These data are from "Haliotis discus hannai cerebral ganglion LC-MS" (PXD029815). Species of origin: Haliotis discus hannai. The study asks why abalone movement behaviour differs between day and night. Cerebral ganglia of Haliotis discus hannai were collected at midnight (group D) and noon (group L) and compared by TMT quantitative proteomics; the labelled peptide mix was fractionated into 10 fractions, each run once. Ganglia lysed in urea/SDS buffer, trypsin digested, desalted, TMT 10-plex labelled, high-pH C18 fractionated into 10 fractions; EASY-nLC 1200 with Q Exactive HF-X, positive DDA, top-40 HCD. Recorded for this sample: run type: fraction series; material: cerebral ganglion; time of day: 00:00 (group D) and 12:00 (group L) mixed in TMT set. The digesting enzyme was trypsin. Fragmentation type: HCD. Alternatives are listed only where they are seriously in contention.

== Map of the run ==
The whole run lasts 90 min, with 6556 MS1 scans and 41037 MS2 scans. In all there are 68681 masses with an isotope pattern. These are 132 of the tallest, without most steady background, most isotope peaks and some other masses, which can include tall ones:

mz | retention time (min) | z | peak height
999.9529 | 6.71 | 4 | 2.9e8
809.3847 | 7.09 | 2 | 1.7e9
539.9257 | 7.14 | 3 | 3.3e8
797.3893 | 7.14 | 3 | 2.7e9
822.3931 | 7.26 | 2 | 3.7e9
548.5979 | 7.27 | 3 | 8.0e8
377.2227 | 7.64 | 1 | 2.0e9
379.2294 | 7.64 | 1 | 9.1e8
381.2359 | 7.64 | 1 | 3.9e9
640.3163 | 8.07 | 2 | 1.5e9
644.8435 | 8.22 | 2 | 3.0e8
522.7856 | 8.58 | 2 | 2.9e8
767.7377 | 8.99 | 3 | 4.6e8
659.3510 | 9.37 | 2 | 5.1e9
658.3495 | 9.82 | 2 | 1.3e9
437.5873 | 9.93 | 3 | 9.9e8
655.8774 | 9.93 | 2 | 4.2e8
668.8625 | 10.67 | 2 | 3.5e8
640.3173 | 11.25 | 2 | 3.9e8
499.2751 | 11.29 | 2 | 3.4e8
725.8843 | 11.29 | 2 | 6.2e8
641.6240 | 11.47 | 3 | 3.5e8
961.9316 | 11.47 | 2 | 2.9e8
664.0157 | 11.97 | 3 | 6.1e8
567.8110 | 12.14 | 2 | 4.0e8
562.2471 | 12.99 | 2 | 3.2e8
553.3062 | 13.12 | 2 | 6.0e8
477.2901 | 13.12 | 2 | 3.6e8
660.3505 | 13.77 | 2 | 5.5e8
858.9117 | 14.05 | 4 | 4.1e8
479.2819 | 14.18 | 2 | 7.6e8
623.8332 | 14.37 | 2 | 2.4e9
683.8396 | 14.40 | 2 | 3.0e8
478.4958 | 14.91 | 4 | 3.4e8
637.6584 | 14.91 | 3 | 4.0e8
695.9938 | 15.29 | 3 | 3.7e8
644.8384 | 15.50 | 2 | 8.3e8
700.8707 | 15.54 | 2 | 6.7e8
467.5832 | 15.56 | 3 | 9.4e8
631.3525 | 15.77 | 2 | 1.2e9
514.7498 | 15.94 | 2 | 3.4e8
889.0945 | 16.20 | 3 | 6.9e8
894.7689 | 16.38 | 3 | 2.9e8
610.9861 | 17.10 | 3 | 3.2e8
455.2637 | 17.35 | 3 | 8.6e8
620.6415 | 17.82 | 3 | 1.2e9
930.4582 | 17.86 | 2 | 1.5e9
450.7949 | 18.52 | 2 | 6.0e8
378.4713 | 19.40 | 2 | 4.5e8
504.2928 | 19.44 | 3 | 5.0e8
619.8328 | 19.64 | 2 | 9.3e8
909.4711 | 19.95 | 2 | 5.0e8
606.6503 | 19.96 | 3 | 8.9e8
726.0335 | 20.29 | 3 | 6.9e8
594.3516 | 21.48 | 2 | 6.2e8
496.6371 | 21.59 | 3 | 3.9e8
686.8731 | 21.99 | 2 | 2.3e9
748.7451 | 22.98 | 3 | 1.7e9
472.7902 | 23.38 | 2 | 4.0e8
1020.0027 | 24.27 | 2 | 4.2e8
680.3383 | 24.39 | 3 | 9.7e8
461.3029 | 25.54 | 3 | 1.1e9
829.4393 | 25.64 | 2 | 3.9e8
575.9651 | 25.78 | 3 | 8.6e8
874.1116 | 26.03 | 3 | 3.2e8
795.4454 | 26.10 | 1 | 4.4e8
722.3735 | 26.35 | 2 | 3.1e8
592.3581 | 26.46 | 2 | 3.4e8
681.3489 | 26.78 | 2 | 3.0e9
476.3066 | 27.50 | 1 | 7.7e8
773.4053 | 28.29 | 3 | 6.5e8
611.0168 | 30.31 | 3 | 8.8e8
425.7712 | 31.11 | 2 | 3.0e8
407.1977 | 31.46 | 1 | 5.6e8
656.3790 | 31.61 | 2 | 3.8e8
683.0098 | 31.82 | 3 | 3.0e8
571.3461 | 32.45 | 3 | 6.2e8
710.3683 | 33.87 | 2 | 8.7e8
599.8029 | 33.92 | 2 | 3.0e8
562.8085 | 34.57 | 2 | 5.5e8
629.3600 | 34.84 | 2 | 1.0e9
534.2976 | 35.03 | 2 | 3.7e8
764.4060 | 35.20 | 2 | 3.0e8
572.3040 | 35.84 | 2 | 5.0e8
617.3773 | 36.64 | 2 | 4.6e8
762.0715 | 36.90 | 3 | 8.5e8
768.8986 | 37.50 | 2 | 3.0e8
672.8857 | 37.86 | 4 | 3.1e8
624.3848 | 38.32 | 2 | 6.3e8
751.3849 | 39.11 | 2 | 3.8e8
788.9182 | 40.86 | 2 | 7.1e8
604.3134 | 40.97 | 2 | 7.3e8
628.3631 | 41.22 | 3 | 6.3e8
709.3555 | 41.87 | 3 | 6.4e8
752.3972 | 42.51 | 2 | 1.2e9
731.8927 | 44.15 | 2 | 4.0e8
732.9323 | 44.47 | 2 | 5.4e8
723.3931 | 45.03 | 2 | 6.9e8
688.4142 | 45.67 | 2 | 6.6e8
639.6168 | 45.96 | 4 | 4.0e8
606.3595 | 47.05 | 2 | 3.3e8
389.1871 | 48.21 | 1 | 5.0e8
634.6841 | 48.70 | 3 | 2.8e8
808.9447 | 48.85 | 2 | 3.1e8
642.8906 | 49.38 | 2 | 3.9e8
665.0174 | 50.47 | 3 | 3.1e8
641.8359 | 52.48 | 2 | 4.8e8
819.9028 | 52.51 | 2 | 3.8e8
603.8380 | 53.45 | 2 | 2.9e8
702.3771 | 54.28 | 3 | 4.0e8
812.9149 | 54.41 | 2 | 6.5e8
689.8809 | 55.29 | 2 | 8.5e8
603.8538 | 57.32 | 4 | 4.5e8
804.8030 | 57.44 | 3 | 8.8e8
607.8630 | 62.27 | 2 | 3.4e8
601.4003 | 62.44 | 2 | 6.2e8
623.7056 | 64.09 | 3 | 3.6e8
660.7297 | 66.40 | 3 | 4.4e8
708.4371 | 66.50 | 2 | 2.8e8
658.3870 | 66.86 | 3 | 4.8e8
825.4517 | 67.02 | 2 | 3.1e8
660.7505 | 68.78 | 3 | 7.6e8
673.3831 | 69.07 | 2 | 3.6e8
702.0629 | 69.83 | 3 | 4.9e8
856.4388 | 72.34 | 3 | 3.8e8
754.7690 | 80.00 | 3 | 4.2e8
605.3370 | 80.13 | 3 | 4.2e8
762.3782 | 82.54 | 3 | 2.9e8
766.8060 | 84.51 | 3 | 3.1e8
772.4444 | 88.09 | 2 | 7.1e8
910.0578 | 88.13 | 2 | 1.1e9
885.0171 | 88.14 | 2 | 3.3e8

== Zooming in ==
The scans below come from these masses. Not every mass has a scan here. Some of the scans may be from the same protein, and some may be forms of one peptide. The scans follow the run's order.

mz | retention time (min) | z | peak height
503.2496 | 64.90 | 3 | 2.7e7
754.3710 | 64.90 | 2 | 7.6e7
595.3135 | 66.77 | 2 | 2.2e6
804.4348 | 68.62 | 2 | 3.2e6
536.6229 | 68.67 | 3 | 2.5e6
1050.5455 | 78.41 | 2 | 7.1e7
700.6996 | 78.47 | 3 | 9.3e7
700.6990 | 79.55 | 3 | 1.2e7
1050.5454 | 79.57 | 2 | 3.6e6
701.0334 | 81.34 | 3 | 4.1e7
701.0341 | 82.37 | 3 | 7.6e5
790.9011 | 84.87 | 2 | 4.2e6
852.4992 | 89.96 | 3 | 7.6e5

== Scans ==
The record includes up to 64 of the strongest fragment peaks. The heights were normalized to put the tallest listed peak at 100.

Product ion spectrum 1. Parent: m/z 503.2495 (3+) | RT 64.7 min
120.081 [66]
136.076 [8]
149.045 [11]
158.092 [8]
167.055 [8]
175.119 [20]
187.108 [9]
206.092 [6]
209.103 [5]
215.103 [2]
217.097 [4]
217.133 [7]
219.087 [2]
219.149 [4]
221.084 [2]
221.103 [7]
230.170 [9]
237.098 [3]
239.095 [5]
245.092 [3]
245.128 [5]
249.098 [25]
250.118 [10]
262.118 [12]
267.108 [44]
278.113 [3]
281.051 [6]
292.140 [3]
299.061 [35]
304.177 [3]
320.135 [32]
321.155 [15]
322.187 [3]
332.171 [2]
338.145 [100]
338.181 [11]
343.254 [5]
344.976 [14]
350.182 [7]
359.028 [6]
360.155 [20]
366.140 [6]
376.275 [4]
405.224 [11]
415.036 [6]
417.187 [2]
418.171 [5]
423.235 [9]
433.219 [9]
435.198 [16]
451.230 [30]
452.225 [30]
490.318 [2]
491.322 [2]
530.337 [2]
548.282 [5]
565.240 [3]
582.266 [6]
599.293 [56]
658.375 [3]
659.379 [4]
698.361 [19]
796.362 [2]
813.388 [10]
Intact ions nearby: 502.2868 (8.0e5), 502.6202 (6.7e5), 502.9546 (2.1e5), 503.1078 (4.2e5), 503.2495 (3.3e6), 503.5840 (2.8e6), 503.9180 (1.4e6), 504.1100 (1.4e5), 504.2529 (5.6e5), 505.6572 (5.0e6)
Matched peaks:
mz,ion
175.119,y1
338.181,y2
452.225,y3
599.293,y4
698.361,y5
813.388,y6
267.108,b2
338.145,b3
451.230,b4
548.282,b5
158.092,y1-NH3
321.155,y2-NH3
435.198,y3-NH3
582.266,y4-NH3
796.362,y6-NH3
249.098,b2-H2O
320.135,b3-H2O
433.219,b4-H2O
423.235,a4
187.108,internal-DV-CO
209.103,internal-HA
215.103,internal-DV
217.133,internal-PF-CO
245.128,internal-PF
250.118,internal-NY-CO
262.118,internal-FN
278.113,internal-NY
322.187,internal-HAI
360.155,internal-PFD
120.081,Imm-F
136.076,Imm-Y
What it could be:
1) EHAIPFDVFNYR (prob. 0.99)

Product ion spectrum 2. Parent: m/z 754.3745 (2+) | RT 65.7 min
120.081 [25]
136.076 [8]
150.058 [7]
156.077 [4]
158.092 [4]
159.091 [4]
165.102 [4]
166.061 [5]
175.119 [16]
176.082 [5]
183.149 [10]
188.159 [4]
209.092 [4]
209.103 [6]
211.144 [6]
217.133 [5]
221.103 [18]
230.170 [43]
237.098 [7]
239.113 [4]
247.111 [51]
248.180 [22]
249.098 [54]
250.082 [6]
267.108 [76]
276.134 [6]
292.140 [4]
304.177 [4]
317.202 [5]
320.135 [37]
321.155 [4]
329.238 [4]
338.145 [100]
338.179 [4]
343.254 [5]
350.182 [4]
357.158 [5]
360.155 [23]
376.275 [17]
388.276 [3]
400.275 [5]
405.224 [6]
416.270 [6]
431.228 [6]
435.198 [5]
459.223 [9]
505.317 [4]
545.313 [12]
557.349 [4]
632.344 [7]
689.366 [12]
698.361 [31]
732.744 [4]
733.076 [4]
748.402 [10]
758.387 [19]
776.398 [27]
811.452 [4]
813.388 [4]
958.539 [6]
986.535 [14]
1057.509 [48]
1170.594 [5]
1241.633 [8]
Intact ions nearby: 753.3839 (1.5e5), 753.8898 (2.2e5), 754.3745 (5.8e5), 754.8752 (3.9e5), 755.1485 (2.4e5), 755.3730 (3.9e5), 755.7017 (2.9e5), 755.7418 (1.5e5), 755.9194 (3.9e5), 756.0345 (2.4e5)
Same neutral mass as scan 1, at another charge. The peaks in common include scan 1's b2, b3, y1, y2, y5 and y6.
Matched peaks:
mz,ion
175.119,y1
338.179,y2
698.361,y5
813.388,y6
1057.509,y8
1170.594,y9
1241.633,y10
267.108,b2
338.145,b3
158.092,y1-NH3
321.155,y2-NH3
435.198,y3-NH3
249.098,b2-H2O
320.135,b3-H2O
239.113,a2
183.149,internal-IP-CO
209.103,internal-HA
211.144,internal-IP
360.155,internal-PFD
459.223,internal-PFDV
120.081,Imm-F
136.076,Imm-Y
What it could be:
1) EHAIPFDVFNYR (prob. 0.90)

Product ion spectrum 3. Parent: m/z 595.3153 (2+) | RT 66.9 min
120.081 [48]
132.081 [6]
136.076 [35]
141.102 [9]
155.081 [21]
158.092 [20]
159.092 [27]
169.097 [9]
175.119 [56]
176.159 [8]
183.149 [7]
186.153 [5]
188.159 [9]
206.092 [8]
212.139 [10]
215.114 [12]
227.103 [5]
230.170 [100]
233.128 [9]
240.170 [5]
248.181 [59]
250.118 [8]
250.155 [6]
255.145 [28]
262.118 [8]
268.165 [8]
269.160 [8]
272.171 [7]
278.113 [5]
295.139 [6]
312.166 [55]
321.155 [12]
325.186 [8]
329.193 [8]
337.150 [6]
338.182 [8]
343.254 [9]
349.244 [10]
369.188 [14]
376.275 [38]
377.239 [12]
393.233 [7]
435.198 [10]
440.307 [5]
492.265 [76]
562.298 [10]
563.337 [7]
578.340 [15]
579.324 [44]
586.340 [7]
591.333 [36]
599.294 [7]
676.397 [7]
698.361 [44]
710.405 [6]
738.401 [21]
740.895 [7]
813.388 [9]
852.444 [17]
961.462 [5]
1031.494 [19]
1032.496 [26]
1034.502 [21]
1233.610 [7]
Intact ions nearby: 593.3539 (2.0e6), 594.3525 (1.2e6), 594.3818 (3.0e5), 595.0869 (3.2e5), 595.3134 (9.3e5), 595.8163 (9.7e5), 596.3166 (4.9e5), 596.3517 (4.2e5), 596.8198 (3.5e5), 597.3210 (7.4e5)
Against scan 1, this peptide measures about 318.11 Da lighter. Recurring here: scan 1's y1, y2, y4, y5 and y6.
Matched peaks:
mz,ion
175.119,y1
338.182,y2
599.294,y4
698.361,y5
813.388,y6
377.239,b1
492.265,b2
591.333,b3
738.401,b4
852.444,b5
158.092,y1-NH3
321.155,y2-NH3
435.198,y3-NH3
349.244,a1
563.337,a3
710.405,a4
120.081,Imm-F
136.076,Imm-Y
230.170,whole tag
What it could be:
1) [TMT6plex]-FDVFNYR (prob. 0.99)

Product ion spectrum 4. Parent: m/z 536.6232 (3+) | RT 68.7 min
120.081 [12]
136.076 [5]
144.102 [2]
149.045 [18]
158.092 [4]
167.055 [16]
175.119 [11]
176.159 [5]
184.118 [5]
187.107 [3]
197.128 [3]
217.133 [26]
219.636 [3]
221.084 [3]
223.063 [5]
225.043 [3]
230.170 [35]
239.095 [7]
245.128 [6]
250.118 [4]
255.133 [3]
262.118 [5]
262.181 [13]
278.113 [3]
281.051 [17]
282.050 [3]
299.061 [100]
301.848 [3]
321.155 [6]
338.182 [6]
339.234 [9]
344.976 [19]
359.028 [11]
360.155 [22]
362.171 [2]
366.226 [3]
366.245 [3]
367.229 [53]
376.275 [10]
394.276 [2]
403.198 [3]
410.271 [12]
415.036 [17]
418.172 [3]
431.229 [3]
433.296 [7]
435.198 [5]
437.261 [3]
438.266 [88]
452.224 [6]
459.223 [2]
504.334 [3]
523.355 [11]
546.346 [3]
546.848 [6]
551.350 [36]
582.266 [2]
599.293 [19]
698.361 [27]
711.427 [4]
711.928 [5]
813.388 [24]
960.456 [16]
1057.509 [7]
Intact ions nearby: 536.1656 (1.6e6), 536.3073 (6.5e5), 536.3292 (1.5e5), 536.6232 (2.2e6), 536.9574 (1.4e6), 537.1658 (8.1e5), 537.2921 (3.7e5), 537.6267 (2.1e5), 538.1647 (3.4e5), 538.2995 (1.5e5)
Relative to scan 2, this peptide measures about 100.11 Da heavier. The peaks in common include that scan's y1, y2, y5, y6 and y8. Moved by the same mass: that scan's b2 to 367.229 (b1 here), b3 to 438.266 (b2 here).
Matched peaks:
mz,ion
175.119,y1
338.182,y2
452.224,y3
599.293,y4
698.361,y5
813.388,y6
960.456,y7
1057.509,y8
367.229,b1
184.118,b1^2
438.266,b2
219.636,b2^2
551.350,b3
158.092,y1-NH3
321.155,y2-NH3
435.198,y3-NH3
582.266,y4-NH3
339.234,a1
410.271,a2
523.355,a3
217.133,internal-PF-CO
245.128,internal-PF
250.118,internal-NY-CO
262.118,internal-FN
278.113,internal-NY
360.155,internal-PFD
362.171,internal-FDV
459.223,internal-PFDV
120.081,Imm-F
136.076,Imm-Y
230.170,whole tag
What it could be:
1) [TMT6plex]-HAIPFDVFNYR (prob. 0.99)

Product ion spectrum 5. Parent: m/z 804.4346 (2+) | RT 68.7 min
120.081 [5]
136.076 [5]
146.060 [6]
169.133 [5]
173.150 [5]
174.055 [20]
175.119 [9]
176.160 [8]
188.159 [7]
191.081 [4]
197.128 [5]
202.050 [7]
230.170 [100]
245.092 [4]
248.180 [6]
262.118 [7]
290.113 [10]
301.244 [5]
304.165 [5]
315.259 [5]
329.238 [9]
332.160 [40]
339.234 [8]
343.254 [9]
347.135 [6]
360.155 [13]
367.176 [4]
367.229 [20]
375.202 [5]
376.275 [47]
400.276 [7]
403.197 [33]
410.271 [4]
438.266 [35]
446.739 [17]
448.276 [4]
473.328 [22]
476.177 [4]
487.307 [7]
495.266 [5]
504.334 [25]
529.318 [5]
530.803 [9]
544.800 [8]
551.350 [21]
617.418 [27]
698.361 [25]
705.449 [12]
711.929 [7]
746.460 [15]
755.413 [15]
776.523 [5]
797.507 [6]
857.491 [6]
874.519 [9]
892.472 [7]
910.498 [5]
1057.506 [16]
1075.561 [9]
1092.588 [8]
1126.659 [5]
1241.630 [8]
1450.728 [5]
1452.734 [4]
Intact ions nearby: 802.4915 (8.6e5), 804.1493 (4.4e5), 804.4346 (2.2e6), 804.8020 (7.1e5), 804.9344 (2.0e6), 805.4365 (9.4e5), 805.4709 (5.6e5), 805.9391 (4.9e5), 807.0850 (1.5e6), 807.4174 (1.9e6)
Same neutral mass as scan 4, in a different charge state and at about the same time. Shared peaks include scan 4's b1, b2, b3, y1, y5 and y8.
Matched peaks:
mz,ion
175.119,y1
698.361,y5
1057.506,y8
1241.630,y10
367.229,b1
438.266,b2
551.350,b3
910.498,b6
339.234,a1
410.271,a2
360.155,internal-PFD
120.081,Imm-F
136.076,Imm-Y
230.170,whole tag
What it could be:
1) [TMT6plex]-HAIPFDVFNYR (prob. 0.95)

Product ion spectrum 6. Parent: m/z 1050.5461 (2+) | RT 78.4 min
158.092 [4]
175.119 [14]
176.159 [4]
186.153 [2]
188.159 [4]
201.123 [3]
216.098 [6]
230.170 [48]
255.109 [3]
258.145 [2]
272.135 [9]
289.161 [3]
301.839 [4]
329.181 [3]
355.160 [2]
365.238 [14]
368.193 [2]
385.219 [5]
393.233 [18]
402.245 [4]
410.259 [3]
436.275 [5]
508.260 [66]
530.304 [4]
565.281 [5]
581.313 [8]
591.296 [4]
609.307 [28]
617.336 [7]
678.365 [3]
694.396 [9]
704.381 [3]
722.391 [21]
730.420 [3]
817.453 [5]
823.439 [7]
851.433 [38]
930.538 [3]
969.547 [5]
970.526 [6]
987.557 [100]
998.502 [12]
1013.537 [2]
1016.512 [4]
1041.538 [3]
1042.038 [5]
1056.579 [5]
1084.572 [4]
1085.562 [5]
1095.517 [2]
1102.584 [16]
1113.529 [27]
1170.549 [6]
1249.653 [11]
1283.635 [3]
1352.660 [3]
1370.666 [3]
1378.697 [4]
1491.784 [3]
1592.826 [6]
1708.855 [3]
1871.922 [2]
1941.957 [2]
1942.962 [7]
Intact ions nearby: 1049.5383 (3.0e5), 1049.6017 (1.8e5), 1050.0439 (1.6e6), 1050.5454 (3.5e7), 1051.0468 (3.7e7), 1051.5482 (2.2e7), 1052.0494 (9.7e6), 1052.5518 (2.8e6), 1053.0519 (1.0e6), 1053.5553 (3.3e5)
Matched peaks:
mz,ion
175.119,y1
289.161,y2
402.245,y3
530.304,y4
617.336,y5
730.420,y6
817.453,y7
930.538,y8
987.557,y9
1102.584,y10
1249.653,y11
1378.697,y12
1491.784,y13
1592.826,y14
393.233,b1
508.260,b2
609.307,b3
722.391,b4
851.433,b5
998.502,b6
1113.529,b7
1170.549,b8
1283.635,b9
1370.666,b10
158.092,y1-NH3
272.135,y2-NH3
385.219,y3-NH3
969.547,y9-H2O
970.526,y9-NH3
1084.572,y10-H2O
1085.562,y10-NH3
591.296,b3-H2O
704.381,b4-H2O
1095.517,b7-H2O
1352.660,b10-H2O
365.238,a1
581.313,a3
694.396,a4
823.439,a5
1041.538,p-H2O^2
1042.038,p-NH3^2
201.123,internal-LS
216.098,internal-SQ
258.145,internal-GLS
329.181,internal-ISQ
230.170,whole tag
What it could be:
1) [TMT6plex]-YDTLEFN[Deamidated]GLSISQLNR (prob. 0.99)

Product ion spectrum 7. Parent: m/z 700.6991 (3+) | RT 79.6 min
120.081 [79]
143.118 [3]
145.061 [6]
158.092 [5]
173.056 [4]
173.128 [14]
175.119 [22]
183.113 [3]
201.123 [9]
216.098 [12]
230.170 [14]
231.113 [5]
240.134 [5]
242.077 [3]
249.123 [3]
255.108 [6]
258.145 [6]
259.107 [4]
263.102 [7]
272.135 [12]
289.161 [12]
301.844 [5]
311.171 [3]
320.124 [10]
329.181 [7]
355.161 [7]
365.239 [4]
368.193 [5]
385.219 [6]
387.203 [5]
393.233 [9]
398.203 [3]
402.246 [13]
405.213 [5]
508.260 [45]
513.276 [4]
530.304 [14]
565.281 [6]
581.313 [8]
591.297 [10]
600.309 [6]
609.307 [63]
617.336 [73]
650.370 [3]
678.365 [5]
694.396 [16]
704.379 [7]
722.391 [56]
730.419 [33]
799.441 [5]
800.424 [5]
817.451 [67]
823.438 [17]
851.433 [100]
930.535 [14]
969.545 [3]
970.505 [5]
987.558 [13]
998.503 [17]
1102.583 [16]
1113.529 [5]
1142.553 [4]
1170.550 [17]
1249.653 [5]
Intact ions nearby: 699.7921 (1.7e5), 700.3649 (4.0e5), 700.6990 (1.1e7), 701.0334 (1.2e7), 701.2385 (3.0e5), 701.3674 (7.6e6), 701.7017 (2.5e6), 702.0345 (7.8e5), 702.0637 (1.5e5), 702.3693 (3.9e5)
The same neutral mass as scan 6, at another charge. Shared peaks include scan 6's y4, y5, y6, y7, y8, y9, y10 and y11.
Matched peaks:
mz,ion
175.119,y1
289.161,y2
402.246,y3
530.304,y4
617.336,y5
730.419,y6
817.451,y7
930.535,y8
987.558,y9
1102.583,y10
1249.653,y11
393.233,b1
508.260,b2
609.307,b3
722.391,b4
851.433,b5
998.503,b6
1113.529,b7
1170.550,b8
158.092,y1-NH3
272.135,y2-NH3
385.219,y3-NH3
513.276,y4-NH3
600.309,y5-NH3
799.441,y7-H2O
800.424,y7-NH3
969.545,y9-H2O
591.297,b3-H2O
704.379,b4-H2O
365.239,a1
581.313,a3
694.396,a4
823.438,a5
970.505,a6
1142.553,a8
145.061,internal-N[Deamidated]G-CO
173.056,internal-N[Deamidated]G
173.128,internal-LS-CO
183.113,internal-LS-H2O
201.123,internal-LS
216.098,internal-SQ
240.134,internal-GLS-H2O
258.145,internal-GLS
263.102,internal-FN[Deamidated]
311.171,internal-ISQ-H2O
320.124,internal-FN[Deamidated]G
329.181,internal-ISQ
120.081,Imm-F
230.170,whole tag
What it could be:
1) [TMT6plex]-YDTLEFN[Deamidated]GLSISQLNR (prob. 0.99)

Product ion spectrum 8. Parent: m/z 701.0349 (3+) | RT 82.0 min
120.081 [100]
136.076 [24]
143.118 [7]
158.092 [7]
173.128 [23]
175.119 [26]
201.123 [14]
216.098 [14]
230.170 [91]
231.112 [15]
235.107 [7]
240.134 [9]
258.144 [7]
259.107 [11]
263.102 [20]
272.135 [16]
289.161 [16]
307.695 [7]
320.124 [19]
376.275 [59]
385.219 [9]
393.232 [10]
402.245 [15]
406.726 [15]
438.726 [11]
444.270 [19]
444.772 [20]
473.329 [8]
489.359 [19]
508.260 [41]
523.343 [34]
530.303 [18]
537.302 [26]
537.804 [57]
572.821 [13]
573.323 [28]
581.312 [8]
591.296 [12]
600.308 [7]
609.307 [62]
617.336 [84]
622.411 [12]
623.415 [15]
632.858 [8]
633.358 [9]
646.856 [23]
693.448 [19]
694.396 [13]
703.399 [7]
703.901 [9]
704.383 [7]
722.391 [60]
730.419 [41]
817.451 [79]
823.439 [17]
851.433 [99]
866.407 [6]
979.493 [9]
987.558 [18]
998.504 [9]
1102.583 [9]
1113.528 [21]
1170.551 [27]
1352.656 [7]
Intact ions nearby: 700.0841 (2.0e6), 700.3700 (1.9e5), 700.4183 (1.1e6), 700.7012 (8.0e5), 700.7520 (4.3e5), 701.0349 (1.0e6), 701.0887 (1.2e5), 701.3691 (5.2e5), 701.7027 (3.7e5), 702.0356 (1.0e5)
Matched peaks:
mz,ion
175.119,y1
289.161,y2
402.245,y3
530.303,y4
617.336,y5
730.419,y6
817.451,y7
987.558,y9
1102.583,y10
393.232,b1
508.260,b2
609.307,b3
722.391,b4
851.433,b5
998.504,b6
1113.528,b7
1170.551,b8
158.092,y1-NH3
272.135,y2-NH3
385.219,y3-NH3
600.308,y5-NH3
591.296,b3-H2O
704.383,b4-H2O
1352.656,b10-H2O
581.312,a3
694.396,a4
823.439,a5
173.128,internal-LS-CO
201.123,internal-LS
216.098,internal-SQ
235.107,internal-FN[Deamidated]-CO
240.134,internal-GLS-H2O
258.144,internal-GLS
263.102,internal-FN[Deamidated]
320.124,internal-FN[Deamidated]G
120.081,Imm-F
136.076,Imm-Y
230.170,whole tag
What it could be:
1) [TMT6plex]-YDTLEFN[Deamidated]GLSISQLNR as its M+1 isotope (prob. 0.90)

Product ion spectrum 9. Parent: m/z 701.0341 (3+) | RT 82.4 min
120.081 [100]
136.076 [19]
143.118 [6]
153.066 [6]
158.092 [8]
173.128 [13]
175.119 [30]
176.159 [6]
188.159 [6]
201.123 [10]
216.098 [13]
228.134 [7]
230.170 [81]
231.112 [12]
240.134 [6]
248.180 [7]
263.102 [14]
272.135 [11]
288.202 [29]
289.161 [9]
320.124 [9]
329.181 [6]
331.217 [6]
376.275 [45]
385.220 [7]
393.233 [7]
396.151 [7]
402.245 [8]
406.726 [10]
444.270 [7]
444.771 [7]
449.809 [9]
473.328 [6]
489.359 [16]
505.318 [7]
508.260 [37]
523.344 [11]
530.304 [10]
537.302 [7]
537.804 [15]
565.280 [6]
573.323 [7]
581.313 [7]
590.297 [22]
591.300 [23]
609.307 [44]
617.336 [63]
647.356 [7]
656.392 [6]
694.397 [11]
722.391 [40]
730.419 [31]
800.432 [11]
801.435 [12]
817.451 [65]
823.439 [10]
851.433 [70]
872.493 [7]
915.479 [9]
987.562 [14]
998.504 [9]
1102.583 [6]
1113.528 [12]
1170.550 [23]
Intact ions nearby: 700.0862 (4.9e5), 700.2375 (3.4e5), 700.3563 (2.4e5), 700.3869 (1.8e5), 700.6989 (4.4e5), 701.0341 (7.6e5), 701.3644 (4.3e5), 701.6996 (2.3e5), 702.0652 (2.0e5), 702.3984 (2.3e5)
Matched peaks:
mz,ion
175.119,y1
289.161,y2
402.245,y3
530.304,y4
617.336,y5
730.419,y6
817.451,y7
987.562,y9
1102.583,y10
393.233,b1
508.260,b2
609.307,b3
722.391,b4
851.433,b5
998.504,b6
1113.528,b7
1170.550,b8
158.092,y1-NH3
272.135,y2-NH3
385.220,y3-NH3
800.432,y7-NH3
591.300,b3-H2O
581.313,a3
694.397,a4
823.439,a5
173.128,internal-LS-CO
201.123,internal-LS
216.098,internal-SQ
228.134,internal-LN
263.102,internal-FN[Deamidated]
320.124,internal-FN[Deamidated]G
329.181,internal-ISQ
120.081,Imm-F
136.076,Imm-Y
230.170,whole tag
801.435,y7-NH3 M+1
What it could be:
1) [TMT6plex]-YDTLEFN[Deamidated]GLSISQLNR as its M+1 isotope (prob. 0.90)

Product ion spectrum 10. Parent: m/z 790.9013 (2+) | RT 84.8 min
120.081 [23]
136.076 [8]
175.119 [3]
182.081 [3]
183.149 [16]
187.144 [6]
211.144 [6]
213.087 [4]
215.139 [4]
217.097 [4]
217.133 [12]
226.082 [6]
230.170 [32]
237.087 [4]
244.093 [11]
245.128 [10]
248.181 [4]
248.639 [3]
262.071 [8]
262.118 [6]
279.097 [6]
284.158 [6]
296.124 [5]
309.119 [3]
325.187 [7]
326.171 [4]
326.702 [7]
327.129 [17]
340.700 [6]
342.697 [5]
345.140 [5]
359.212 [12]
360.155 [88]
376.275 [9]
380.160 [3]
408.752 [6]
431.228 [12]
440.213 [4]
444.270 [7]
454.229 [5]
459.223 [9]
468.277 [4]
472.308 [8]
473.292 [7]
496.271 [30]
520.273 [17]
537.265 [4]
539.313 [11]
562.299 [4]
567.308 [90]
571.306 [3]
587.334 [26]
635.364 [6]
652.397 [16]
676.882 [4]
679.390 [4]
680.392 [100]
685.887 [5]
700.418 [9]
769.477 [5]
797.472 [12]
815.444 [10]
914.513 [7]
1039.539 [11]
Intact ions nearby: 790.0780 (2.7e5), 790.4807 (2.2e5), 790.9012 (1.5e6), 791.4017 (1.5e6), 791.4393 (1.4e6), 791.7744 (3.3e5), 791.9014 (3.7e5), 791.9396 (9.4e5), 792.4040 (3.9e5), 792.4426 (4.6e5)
Matched peaks:
mz,ion
182.081,y1
296.124,y2
359.212,b1
496.271,b2
567.308,b3
680.392,b4
1039.539,b7
520.273,b7^2
279.097,y2-NH3
468.277,a2
539.313,a3
652.397,a4
183.149,internal-IP-CO
211.144,internal-IP
217.133,internal-PF-CO
245.128,internal-PF
262.118,internal-FN
360.155,internal-PFD
459.223,internal-PFDV
120.081,Imm-F
136.076,Imm-Y
230.170,whole tag
What it could be:
1) [TMT6plex]-EHAIPFDVFNY (prob. 0.99)

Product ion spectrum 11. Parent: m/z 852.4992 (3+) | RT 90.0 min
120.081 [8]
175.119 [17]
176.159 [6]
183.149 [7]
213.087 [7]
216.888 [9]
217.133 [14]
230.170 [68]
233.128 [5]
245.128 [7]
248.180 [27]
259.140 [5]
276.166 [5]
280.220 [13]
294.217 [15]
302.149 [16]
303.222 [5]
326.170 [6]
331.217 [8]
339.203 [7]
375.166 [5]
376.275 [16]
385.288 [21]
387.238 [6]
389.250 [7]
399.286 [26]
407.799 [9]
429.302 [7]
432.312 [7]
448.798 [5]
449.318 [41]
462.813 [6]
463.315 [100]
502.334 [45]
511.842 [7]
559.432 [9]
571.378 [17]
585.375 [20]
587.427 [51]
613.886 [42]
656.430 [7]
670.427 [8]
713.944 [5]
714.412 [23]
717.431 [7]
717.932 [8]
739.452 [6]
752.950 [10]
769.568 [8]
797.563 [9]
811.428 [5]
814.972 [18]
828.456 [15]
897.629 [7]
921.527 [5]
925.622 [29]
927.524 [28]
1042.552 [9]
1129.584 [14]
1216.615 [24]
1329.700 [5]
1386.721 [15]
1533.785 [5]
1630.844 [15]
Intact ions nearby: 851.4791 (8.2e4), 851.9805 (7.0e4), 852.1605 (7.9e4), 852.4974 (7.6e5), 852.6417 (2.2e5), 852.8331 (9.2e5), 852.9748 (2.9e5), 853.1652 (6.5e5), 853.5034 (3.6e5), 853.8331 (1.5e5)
Matched peaks:
mz,ion
175.119,y1
276.166,y2
389.250,y3
502.334,y4
714.412,y6
828.456,y7
927.524,y8
1042.552,y9
1129.584,y10
1216.615,y11
1329.700,y12
1386.721,y13
1533.785,y14
1630.844,y15
587.427,b1
294.217,b1^2
797.563,b3
399.286,b3^2
925.622,b4
463.315,b4^2
511.842,b5^2
585.375,b6^2
613.886,b7^2
670.427,b8^2
713.944,b9^2
814.972,b11^2
921.527,b13^2
259.140,y2-NH3
811.428,y7-NH3
559.432,a1
769.568,a3
897.629,a4
213.087,internal-PD
217.133,internal-PF-CO
245.128,internal-PF
302.149,internal-PFG
326.170,internal-PDI
339.203,internal-PLQ
120.081,Imm-F
230.170,whole tag
What it could be:
1) [TMT6plex]-K[TMT6plex]PLQPFGLSSDVNPDIITR (prob. 0.90)

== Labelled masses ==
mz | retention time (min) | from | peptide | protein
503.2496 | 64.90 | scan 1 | EHAIPFDVFNYR | Hemocyanin type 1 (A0A7R6RYX0)
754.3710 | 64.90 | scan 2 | EHAIPFDVFNYR | Hemocyanin type 1 (A0A7R6RYX0)
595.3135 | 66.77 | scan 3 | [TMT6plex]-FDVFNYR | Hemocyanin type 1 (A0A7R6RYX0)
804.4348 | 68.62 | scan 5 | [TMT6plex]-HAIPFDVFNYR | Hemocyanin type 1 (A0A7R6RYX0)
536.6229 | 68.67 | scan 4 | [TMT6plex]-HAIPFDVFNYR | Hemocyanin type 1 (A0A7R6RYX0)
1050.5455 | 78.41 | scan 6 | [TMT6plex]-YDTLEFN[Deamidated]GLSISQLNR | Hemocyanin type 1 (A0A7R6RYX0)
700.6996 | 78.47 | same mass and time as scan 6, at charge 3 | [TMT6plex]-YDTLEFN[Deamidated]GLSISQLNR | Hemocyanin type 1 (A0A7R6RYX0)
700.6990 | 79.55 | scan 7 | [TMT6plex]-YDTLEFN[Deamidated]GLSISQLNR | Hemocyanin type 1 (A0A7R6RYX0)
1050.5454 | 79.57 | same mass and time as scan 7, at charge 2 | [TMT6plex]-YDTLEFN[Deamidated]GLSISQLNR | Hemocyanin type 1 (A0A7R6RYX0)
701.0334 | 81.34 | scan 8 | [TMT6plex]-YDTLEFN[Deamidated]GLSISQLNR as its M+1 isotope | Hemocyanin type 1 (A0A7R6RYX0)
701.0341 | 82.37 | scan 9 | [TMT6plex]-YDTLEFN[Deamidated]GLSISQLNR as its M+1 isotope | Hemocyanin type 1 (A0A7R6RYX0)
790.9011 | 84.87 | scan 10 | [TMT6plex]-EHAIPFDVFNY | Hemocyanin type 1 (A0A7R6RYX0)
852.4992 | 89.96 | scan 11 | [TMT6plex]-K[TMT6plex]PLQPFGLSSDVNPDIITR | Hemocyanin type 1 (A0A7R6RYX0)

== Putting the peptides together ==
- Scans 1, 2, 3, 4, 5, 6, 7, 8, 9, 10 and 11: 6 peptides of Hemocyanin type 1 (A0A7R6RYX0, Haliotis discus). These scans cover residues 1096-1126 and 1133-1148 of its 3420 residues.